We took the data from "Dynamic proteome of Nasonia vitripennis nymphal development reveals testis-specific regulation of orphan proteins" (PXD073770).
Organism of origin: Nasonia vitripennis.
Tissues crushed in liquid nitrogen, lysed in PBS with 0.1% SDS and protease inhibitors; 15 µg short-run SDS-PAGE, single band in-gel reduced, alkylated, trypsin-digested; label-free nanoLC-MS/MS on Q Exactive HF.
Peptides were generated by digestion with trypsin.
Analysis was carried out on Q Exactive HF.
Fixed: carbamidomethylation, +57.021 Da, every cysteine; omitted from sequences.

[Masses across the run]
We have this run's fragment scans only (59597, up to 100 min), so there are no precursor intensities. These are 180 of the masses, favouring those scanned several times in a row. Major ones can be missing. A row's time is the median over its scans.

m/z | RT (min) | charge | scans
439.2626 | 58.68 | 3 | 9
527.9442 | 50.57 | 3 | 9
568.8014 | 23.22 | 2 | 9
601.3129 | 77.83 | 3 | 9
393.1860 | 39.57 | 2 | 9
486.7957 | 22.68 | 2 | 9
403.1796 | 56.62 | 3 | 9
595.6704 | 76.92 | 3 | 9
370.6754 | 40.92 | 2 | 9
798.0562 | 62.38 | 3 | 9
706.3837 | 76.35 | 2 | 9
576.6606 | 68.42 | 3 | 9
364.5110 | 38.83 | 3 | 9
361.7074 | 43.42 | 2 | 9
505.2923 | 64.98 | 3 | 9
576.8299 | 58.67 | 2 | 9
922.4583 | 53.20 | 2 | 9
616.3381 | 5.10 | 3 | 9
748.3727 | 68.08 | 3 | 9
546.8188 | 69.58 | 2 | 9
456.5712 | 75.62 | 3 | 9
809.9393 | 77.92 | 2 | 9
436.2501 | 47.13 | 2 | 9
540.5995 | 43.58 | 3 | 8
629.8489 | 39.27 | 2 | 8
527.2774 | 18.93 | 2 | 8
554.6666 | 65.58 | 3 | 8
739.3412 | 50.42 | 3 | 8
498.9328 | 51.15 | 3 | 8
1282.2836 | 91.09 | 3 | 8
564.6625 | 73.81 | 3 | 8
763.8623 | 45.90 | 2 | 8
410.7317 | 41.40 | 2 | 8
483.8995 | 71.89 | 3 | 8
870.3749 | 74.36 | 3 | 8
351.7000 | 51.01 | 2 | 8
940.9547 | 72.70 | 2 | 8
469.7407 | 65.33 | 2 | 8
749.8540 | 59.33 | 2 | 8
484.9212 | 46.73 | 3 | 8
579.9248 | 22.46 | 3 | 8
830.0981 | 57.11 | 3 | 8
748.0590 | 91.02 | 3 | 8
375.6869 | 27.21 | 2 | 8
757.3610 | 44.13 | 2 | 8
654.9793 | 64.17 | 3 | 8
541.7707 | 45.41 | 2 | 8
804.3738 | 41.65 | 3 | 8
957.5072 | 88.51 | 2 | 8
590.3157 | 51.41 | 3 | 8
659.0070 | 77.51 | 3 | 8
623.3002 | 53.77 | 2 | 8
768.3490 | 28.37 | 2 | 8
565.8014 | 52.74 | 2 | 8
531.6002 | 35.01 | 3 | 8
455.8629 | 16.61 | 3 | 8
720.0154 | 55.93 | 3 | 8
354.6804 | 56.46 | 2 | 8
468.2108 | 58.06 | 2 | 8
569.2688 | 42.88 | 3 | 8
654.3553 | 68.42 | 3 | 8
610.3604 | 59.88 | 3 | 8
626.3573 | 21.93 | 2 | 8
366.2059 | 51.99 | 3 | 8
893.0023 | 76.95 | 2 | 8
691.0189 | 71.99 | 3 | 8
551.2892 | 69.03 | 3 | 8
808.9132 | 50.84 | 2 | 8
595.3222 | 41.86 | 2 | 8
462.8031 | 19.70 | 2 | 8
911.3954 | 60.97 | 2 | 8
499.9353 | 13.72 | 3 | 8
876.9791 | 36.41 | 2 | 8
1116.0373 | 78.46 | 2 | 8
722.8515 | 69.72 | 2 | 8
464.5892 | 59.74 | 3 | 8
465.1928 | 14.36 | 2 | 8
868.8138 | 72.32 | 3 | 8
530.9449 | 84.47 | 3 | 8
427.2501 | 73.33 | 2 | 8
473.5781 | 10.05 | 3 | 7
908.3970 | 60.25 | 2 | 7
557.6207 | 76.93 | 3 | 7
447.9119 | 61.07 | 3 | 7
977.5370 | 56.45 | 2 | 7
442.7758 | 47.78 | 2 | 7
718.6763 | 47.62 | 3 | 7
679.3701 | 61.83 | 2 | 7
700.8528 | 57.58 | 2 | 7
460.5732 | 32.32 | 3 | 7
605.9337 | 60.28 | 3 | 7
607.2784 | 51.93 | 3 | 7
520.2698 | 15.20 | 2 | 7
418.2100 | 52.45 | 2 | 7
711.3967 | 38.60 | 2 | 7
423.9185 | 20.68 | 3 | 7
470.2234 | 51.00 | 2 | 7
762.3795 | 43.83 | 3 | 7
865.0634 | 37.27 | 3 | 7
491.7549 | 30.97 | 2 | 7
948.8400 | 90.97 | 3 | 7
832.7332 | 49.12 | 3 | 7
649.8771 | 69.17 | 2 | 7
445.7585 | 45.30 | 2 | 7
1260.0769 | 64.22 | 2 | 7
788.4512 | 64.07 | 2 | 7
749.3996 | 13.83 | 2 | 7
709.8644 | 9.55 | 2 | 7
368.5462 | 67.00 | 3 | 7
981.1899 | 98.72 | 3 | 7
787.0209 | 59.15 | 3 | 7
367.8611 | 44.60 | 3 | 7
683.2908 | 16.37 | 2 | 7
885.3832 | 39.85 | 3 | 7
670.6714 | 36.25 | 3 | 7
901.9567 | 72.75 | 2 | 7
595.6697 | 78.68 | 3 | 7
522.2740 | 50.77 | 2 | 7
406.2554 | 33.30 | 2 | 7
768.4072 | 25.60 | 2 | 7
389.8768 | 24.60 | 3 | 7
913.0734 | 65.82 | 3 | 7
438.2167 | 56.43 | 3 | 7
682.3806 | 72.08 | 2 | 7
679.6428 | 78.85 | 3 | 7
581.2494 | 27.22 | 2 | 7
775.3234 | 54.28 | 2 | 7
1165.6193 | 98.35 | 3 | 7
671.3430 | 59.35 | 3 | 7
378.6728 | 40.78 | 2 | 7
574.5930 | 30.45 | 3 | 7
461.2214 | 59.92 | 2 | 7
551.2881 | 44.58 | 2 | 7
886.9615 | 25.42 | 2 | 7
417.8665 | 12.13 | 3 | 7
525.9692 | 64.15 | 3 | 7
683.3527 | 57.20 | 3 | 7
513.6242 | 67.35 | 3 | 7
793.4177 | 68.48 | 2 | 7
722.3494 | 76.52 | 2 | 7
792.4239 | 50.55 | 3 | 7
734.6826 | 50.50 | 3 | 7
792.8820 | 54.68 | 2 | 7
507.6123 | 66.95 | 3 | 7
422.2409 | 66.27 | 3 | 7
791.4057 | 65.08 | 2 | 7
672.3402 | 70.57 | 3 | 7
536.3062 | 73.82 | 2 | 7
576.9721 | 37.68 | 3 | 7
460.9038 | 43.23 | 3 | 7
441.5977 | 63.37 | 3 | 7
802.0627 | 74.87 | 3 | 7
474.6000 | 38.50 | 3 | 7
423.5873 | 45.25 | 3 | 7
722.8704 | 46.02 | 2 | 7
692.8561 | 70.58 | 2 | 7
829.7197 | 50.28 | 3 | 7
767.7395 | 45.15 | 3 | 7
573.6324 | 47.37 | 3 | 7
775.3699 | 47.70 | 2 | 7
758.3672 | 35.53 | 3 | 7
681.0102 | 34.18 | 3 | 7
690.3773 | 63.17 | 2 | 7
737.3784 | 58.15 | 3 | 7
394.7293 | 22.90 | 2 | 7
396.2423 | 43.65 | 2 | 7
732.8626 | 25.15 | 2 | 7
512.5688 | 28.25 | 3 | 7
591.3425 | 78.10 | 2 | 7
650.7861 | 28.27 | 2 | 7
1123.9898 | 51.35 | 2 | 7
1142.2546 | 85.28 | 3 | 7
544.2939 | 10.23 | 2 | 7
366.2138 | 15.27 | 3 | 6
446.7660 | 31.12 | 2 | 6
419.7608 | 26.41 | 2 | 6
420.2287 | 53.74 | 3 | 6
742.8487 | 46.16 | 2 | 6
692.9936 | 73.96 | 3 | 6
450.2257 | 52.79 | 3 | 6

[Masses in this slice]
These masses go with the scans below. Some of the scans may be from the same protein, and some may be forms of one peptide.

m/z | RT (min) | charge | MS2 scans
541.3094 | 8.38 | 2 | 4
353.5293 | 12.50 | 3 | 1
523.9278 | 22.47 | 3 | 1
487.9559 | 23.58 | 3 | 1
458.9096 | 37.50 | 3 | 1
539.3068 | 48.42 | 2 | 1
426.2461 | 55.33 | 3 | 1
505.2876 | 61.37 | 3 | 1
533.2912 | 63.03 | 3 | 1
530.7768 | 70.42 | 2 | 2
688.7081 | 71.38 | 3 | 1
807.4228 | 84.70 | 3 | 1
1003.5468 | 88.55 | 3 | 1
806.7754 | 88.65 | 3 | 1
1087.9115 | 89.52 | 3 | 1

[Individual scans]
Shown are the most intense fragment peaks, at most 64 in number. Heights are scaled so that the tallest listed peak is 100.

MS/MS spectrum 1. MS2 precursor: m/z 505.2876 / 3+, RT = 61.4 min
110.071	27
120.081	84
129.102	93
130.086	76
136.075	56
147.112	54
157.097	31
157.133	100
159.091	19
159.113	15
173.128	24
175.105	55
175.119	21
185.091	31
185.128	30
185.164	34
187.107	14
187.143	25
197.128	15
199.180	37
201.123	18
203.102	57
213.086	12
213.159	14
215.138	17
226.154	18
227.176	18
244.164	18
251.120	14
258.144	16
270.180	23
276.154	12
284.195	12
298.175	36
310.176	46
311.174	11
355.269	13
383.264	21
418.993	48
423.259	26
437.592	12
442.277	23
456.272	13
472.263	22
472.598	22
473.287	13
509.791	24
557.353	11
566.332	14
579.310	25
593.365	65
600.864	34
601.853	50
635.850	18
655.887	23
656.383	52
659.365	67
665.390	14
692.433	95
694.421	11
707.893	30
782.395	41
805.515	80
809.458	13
Matched peaks: 136.08 (imm. Y); 175.12 (y1); 197.13 (b2); 472.26 (y12³⁺); 472.60 (y12³⁺+i); 509.79 (y8²⁺); 566.33 (y9²⁺); 601.85 (y10²⁺); 659.37 (y11²⁺); 707.89 (y12²⁺)
Peptide matches:
- VPDALYSLPNLRR	90%

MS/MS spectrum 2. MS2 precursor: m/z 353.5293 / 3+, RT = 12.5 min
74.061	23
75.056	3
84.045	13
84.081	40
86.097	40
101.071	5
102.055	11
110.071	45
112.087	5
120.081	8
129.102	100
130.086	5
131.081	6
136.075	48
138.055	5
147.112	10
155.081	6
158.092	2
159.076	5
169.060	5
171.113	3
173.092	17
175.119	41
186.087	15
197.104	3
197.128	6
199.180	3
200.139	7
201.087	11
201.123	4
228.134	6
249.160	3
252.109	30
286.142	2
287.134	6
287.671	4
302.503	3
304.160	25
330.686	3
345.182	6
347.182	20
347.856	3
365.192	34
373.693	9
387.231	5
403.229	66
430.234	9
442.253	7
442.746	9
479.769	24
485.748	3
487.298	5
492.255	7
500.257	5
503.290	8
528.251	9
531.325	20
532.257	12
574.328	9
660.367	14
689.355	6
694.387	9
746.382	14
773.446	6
Matched peaks: 84.05 (imm. E-H2O); 84.08 (imm. K-NH3); 86.10 (imm. L/I); 102.06 (imm. E); 110.07 (imm. H); 112.09 (imm. R-NH3); 136.08 (imm. Y); 158.09 (y1-NH3); 175.12 (y1); 200.14 (internal NI-CO); 228.13 (internal NI); 252.11 (b2); 287.13 (y2-NH3); 304.16 (y2); 347.18 (b3-H2O); 347.86 (precursor-NH3³⁺); 365.19 (b3); 403.23 (y3); 500.26 (a4); 528.25 (b4); 531.33 (y4); 694.39 (y5)
Peptide matches:
- HNIYKVER	99%

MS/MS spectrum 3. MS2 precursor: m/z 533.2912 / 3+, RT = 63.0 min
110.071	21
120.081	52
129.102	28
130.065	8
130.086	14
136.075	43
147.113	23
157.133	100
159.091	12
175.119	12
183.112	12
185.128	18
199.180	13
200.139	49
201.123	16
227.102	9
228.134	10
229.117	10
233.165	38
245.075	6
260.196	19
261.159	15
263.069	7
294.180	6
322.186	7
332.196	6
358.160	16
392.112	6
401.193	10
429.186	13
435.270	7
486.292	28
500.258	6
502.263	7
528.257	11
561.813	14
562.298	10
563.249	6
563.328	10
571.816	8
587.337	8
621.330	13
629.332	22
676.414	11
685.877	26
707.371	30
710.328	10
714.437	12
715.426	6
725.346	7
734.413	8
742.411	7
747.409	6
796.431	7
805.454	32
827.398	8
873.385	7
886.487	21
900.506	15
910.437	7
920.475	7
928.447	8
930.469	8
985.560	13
Matched peaks: 110.07 (imm. H); 120.08 (imm. F); 129.10 (y1-H2O); 130.09 (y1-NH3); 147.11 (y1); 157.13 (a2); 185.13 (b2); 260.20 (y2); 429.19 (internal GSFH); 486.29 (y4); 561.81 (y10²⁺); 587.34 (y5); 707.37 (y13²⁺); 827.40 (b8); 886.49 (y8); 985.56 (y9)
Peptide matches:
- AIGSFHVDAITPEIK	99%

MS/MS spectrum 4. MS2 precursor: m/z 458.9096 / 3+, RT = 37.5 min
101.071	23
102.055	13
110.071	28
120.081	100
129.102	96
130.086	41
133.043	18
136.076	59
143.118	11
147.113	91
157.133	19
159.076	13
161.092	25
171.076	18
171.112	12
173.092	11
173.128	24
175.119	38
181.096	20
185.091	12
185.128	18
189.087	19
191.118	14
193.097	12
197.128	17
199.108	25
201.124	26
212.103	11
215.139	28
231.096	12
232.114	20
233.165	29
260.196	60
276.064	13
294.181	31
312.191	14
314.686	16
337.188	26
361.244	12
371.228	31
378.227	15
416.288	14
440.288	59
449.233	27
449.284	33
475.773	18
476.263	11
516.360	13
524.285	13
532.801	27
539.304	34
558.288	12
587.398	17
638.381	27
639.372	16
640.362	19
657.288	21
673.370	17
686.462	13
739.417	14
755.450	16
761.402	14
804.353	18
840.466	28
Matched peaks: 101.07 (imm. Q); 110.07 (imm. H); 120.08 (imm. F); 161.09 (a2); 171.08 (b2-H2O); 175.12 (y1); 189.09 (b2); 539.30 (y4); 739.42 (y6); 840.47 (y7)
Peptide matches:
- TSAFQTTVNLHR	99%

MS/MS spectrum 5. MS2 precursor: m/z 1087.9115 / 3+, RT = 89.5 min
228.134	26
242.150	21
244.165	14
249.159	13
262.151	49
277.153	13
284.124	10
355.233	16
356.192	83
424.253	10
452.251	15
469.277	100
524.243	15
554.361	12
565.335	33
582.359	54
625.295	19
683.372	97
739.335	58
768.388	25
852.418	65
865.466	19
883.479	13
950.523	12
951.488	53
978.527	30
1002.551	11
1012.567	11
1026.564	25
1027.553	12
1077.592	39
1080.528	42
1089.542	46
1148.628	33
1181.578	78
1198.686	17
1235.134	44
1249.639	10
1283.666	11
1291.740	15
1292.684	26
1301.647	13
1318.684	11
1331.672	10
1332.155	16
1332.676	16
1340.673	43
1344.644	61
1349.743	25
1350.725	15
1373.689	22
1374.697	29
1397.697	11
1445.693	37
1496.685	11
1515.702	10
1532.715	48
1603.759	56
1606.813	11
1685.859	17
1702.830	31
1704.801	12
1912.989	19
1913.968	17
Matched peaks: 228.13 (b2); 242.15 (internal LQ); 262.15 (y2); 284.12 (internal PDA); 355.23 (internal LQL); 356.19 (b3); 424.25 (internal NPIV); 452.25 (b4-NH3); 469.28 (b4); 524.24 (y4); 554.36 (a5); 565.34 (b5-NH3); 582.36 (b5); 625.30 (y5); 739.34 (y6); 852.42 (y7); 865.47 (b8); 950.52 (b18-H2O²⁺); 951.49 (y8); 1080.53 (y9); 1181.58 (y10); 1331.67 (y24-H2O²⁺); 1332.16 (y24-NH3²⁺); 1340.67 (y24²⁺); 1344.64 (y11); 1349.74 (b12); 1445.69 (y12); 1515.70 (y13-NH3); 1532.72 (y13); 1603.76 (y14); 1702.83 (y15)
Peptide matches:
- NLQLLPDAIKENPIVASTYTEVINTFDSR	90%

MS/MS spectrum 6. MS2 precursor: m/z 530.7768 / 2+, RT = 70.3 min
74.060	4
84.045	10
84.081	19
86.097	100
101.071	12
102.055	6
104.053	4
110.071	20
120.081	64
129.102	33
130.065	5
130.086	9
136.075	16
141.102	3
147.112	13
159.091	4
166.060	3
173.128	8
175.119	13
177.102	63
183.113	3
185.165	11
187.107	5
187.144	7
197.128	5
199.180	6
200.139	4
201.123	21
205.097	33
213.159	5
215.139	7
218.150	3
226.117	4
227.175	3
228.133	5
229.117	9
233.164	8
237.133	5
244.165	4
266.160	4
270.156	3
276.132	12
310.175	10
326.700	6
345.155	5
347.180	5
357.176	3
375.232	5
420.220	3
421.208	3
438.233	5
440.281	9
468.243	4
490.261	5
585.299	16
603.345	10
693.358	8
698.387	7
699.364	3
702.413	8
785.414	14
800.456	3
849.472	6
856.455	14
Matched peaks: 84.05 (imm. Q-NH3); 84.08 (imm. K-NH3); 86.10 (imm. L/I); 101.07 (imm. Q); 120.08 (imm. F); 129.10 (y1-H2O); 130.09 (y1-NH3); 136.08 (imm. Y); 147.11 (y1); 173.13 (internal SI-CO); 177.10 (a2); 183.11 (internal SI-H2O); 201.12 (internal SI); 205.10 (b2); 276.13 (b3); 310.18 (y2); 345.16 (b4-H2O); 420.22 (y7-NH3²⁺); 421.21 (y3-NH3); 438.23 (y3); 585.30 (y4); 698.39 (y5); 785.41 (y6); 856.46 (y7)
Peptide matches:
- GFASIFQYK	99%

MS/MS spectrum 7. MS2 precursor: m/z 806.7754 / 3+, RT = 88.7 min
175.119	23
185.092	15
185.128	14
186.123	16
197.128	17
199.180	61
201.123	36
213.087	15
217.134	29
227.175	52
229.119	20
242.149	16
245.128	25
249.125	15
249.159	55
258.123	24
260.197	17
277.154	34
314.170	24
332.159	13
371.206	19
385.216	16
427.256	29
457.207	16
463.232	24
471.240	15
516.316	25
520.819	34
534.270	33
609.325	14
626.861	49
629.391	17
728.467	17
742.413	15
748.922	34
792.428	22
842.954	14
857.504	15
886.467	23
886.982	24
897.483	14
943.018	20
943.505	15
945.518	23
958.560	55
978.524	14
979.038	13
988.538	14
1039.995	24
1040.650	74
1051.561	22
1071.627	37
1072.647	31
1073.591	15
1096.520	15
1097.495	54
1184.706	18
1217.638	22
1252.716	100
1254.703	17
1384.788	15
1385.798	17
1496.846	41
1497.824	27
Matched peaks: 249.16 (a2); 260.20 (y2); 277.15 (b2); 332.16 (internal SPF); 371.21 (internal LWA); 457.21 (internal PFPD); 463.23 (b3); 520.82 (y9²⁺); 534.27 (b4); 626.86 (y11²⁺); 748.92 (y13²⁺); 792.43 (y14²⁺); 842.95 (y15²⁺); 886.47 (y16²⁺); 943.02 (y17²⁺); 978.52 (y18²⁺); 1252.72 (y11); 1496.85 (y13)
Peptide matches:
- YLWALSTSPFPDPDIIKDVLK	90%

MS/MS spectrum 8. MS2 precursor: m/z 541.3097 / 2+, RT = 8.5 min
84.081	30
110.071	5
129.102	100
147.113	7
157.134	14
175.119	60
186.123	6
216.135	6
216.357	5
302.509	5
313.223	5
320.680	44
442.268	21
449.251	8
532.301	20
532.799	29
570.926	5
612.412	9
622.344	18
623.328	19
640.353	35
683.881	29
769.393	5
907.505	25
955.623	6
Matched peaks: -
Peptide matches: no peptide assigned

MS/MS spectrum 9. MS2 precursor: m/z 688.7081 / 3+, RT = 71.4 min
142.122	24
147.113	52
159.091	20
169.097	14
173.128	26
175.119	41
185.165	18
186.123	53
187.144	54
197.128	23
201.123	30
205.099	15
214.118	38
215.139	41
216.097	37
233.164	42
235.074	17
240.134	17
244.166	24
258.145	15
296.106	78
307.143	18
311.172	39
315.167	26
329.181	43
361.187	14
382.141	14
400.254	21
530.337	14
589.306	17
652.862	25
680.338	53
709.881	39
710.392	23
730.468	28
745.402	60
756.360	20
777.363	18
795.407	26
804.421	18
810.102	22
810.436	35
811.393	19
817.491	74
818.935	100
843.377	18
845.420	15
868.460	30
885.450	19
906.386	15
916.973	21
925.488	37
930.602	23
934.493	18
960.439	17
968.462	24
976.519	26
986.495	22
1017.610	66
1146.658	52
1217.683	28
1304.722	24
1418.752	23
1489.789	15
Matched peaks: 173.13 (internal SL-CO); 175.12 (y1); 186.12 (internal NV-CO); 187.14 (a2); 197.13 (b2-H2O); 201.12 (internal SL); 214.12 (internal NV); 215.14 (b2); 216.10 (internal TN); 311.17 (b3-H2O); 315.17 (internal TNV); 329.18 (b3); 361.19 (internal NVF); 530.34 (y4); 652.86 (y12²⁺); 709.88 (y13²⁺); 730.47 (y6); 745.40 (y14²⁺); 810.44 (y15-NH3²⁺); 817.49 (y7); 818.94 (y15²⁺); 868.46 (y16²⁺); 916.97 (y17-NH3²⁺); 925.49 (y17²⁺); 1017.61 (y9); 1146.66 (y10); 1217.68 (y11); 1304.72 (y12); 1418.75 (y13); 1489.79 (y14)
Peptide matches:
- ITNVFANSAESLSSLNLKR	99%

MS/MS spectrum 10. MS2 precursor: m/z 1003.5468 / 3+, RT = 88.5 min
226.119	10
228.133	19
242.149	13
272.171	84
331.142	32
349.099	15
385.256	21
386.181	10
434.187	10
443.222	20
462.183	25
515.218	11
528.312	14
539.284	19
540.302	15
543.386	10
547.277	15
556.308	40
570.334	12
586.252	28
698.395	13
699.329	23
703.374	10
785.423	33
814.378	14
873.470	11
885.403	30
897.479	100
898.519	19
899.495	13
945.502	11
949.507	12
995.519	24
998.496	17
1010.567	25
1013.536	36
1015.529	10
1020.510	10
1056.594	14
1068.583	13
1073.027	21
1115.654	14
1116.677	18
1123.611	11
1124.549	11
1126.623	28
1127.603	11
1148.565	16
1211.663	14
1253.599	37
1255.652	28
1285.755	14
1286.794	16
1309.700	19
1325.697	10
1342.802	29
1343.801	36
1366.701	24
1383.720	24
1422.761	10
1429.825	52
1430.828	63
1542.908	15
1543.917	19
Matched peaks: 272.17 (y2); 385.26 (y3); 443.22 (b4); 528.31 (a5); 539.28 (b5-NH3); 540.30 (internal PLSLE); 556.31 (b5); 570.33 (y5); 698.40 (y6); 785.42 (y7); 898.52 (y8); 995.52 (y9-H2O); 1013.54 (y9); 1126.62 (y10); 1255.65 (y11); 1366.70 (y12-NH3); 1383.72 (y12)
Peptide matches:
- TLNNIPLSLESLTNLQELDLSQNALPR via the M+2 peak	85%

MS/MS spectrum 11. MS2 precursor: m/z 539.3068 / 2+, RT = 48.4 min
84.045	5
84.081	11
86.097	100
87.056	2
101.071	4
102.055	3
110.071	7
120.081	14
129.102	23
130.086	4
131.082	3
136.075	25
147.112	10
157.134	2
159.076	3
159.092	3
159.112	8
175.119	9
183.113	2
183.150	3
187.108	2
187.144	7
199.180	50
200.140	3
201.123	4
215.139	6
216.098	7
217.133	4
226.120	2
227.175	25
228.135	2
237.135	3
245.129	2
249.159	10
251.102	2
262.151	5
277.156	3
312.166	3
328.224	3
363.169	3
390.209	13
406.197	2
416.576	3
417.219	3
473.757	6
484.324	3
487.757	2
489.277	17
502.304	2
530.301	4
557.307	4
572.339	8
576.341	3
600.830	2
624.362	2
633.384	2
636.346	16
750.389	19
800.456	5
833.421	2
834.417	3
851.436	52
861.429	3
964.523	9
Matched peaks: 84.05 (imm. Q-NH3); 86.10 (imm. L/I); 87.06 (imm. N); 101.07 (imm. Q); 120.08 (imm. F); 175.12 (y1); 187.14 (internal LT-CO); 199.18 (a2); 200.14 (internal VQ-CO); 215.14 (internal LT); 216.10 (internal TN); 227.18 (b2); 228.14 (internal VQ); 262.15 (y2); 328.22 (b3); 363.17 (internal TNF); 390.21 (y3); 417.22 (y7-H2O²⁺); 473.76 (y8-H2O²⁺); 489.28 (y4); 530.30 (precursor-H2O²⁺); 636.35 (y5); 750.39 (y6); 833.42 (y7-H2O); 834.42 (y7-NH3); 851.44 (y7); 964.52 (y8)
Peptide matches:
- ILTNFVQSR	99%

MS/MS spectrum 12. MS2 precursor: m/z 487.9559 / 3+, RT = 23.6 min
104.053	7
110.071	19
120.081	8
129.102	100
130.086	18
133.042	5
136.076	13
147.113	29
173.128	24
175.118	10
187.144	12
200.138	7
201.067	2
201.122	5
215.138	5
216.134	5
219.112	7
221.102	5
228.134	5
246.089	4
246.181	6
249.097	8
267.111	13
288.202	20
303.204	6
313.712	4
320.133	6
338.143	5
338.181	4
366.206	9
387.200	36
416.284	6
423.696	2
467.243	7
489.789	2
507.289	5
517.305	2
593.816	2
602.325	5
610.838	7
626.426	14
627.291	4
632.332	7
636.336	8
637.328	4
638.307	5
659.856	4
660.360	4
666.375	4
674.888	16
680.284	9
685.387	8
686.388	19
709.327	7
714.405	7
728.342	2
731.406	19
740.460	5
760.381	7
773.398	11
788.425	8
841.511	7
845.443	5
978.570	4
Matched peaks: 110.07 (imm. H); 129.10 (y1-H2O); 130.09 (y1-NH3); 147.11 (y1); 246.18 (y2); 303.20 (y3); 313.71 (y6²⁺); 416.28 (y4); 467.24 (b8²⁺); 489.79 (y9²⁺); 602.33 (y11-NH3²⁺); 610.84 (y11²⁺); 626.43 (y6); 666.38 (y12-NH3²⁺); 674.89 (y12²⁺); 740.46 (y7); 841.51 (y8); 978.57 (y9)
Peptide matches:
- IKNQHTNPLLGVK	99%

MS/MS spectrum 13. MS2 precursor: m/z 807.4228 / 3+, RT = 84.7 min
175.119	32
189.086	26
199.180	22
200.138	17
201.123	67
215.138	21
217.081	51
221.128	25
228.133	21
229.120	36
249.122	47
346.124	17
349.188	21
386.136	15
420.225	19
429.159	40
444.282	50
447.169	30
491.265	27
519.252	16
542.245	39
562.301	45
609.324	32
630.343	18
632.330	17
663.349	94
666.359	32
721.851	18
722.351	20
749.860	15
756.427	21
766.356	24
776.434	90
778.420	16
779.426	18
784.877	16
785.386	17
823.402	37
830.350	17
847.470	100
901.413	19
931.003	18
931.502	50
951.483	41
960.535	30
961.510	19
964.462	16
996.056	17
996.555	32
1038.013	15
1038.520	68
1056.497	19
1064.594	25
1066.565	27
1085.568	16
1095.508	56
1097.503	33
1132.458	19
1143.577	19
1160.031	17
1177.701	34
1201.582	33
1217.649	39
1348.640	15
Matched peaks: 189.09 (a2); 200.14 (y2-H2O); 201.12 (y2-NH3); 217.08 (b2); 346.12 (b3); 349.19 (y3); 420.23 (y4); 429.16 (b4-H2O); 447.17 (b4); 491.27 (y5); 542.25 (b5-H2O); 562.30 (y6); 630.34 (y13-H2O²⁺); 663.35 (y7); 721.85 (b13-H2O²⁺); 722.35 (b13-NH3²⁺); 776.43 (y8); 847.47 (y9); 931.00 (y18²⁺); 1143.58 (b10)
Peptide matches:
- SEETILNDKLSETLALTAAAMAK	99%

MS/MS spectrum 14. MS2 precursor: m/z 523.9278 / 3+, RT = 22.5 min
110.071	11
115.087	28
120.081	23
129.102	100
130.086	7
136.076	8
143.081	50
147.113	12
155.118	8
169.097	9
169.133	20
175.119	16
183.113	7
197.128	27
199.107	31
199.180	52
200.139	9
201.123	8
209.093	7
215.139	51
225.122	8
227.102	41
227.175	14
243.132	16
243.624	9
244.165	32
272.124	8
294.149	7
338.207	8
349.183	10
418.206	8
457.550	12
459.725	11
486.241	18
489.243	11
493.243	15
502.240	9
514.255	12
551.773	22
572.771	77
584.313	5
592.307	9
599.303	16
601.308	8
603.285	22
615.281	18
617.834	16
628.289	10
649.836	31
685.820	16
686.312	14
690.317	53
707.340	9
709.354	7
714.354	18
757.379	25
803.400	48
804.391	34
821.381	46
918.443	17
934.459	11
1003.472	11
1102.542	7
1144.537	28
Matched peaks: 110.07 (imm. H); 120.08 (imm. F); 175.12 (y1); 183.11 (b2-NH3); 200.14 (b2); 243.62 (y4²⁺); 349.18 (y3); 457.55 (y12³⁺); 459.73 (y8²⁺); 486.24 (y4); 572.77 (y10²⁺); 615.28 (y5); 628.29 (y11-H2O²⁺); 685.82 (y12²⁺); 709.35 (b7); 714.35 (y6); 918.44 (y8); 1144.54 (y10)
Peptide matches:
- KAPEPEGFVEHSSR	99%
Probable co-eluting peptide: AAEPVVEM(+15.99)KPEEPK, 3+, precursor 523.93. Ions: 143.08 (b2); 147.11 (y1); 244.17 (y2); 272.12 (b3); 599.30 (y5); 1003.47 (y8); 1102.54 (y9)

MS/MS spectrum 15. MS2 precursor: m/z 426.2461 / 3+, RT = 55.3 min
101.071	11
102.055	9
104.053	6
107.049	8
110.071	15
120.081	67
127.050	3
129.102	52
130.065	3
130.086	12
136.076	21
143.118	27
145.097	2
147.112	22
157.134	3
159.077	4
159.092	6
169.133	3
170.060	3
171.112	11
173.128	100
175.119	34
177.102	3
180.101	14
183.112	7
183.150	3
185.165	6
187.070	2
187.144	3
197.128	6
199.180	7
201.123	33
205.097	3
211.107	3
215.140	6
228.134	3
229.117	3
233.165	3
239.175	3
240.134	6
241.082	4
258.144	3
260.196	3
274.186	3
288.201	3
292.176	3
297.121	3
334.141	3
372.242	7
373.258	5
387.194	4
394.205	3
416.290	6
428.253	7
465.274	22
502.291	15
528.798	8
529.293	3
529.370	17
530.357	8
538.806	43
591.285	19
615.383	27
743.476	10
Matched peaks: 102.06 (imm. E); 120.08 (imm. F); 159.08 (internal GE-CO); 173.13 (a2); 175.12 (y1); 177.10 (internal FG-CO); 183.11 (b2-H2O); 187.07 (internal GE); 201.12 (b2); 205.10 (internal FG); 211.11 (internal EV-H2O); 229.12 (internal EV); 240.13 (internal EK-H2O); 258.14 (internal EK); 274.19 (y2); 334.14 (internal FGE); 372.24 (y6²⁺); 373.26 (y3); 428.25 (y7-NH3²⁺); 465.27 (y8²⁺); 502.29 (y4); 538.81 (y9²⁺); 615.38 (y5); 743.48 (y6)
Peptide matches:
- SLFGEKLEVVR	99%

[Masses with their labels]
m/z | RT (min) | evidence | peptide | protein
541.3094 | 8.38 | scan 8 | no label | -
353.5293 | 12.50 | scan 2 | HNIYKVER | Vitellogenin domain-containing protein (A0A7M7GF21)
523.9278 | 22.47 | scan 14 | KAPEPEGFVEHSSR | Vitellogenin domain-containing protein (A0A7M7GF21)
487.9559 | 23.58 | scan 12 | IKNQHTNPLLGVK | Vitellogenin domain-containing protein (A0A7M7GF21)
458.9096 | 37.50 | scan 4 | TSAFQTTVNLHR | Vitellogenin domain-containing protein (A0A7M7GF21)
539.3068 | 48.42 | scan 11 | ILTNFVQSR | Vitellogenin domain-containing protein (A0A7M7GF21)
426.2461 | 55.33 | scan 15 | SLFGEKLEVVR | Gelsolin-like domain-containing protein (A0A7M7G1M0)
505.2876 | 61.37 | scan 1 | VPDALYSLPNLRR | Gelsolin-like domain-containing protein (A0A7M7G1M0)
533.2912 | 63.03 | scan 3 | AIGSFHVDAITPEIK | Vitellogenin domain-containing protein (A0A7M7GF21)
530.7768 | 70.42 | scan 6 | GFASIFQYK | Vitellogenin domain-containing protein (A0A7M7GF21)
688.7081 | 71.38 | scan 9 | ITNVFANSAESLSSLNLKR | Vitellogenin domain-containing protein (A0A7M7GF21)
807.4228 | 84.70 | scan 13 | SEETILNDKLSETLALTAAAMAK | Vitellogenin domain-containing protein (A0A7M7GF21)
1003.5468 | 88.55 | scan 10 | TLNNIPLSLESLTNLQELDLSQNALPR via the M+2 peak | Gelsolin-like domain-containing protein (A0A7M7G1M0)
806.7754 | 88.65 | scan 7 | YLWALSTSPFPDPDIIKDVLK | Vitellogenin domain-containing protein (A0A7M7GF21)
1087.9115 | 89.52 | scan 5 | NLQLLPDAIKENPIVASTYTEVINTFDSR | Vitellogenin domain-containing protein (A0A7M7GF21)

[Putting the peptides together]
- Scans 1, 10 and 15: 3 peptides of Gelsolin-like domain-containing protein (100115570, A0A7M7G1M0). These scans cover residues 211-250 and 978-988 of its 1240 residues.
- Scans 2, 3, 4, 5, 6, 7, 9, 11, 12, 13 and 14: 11 peptides of Vitellogenin domain-containing protein (A0A7M7GF21). These scans cover residues 95-108, 126-153, 190-202, 247-275, 386-406, 408-430, 494-508, 721-732, 788-796 and 834-841 of its 879 residues.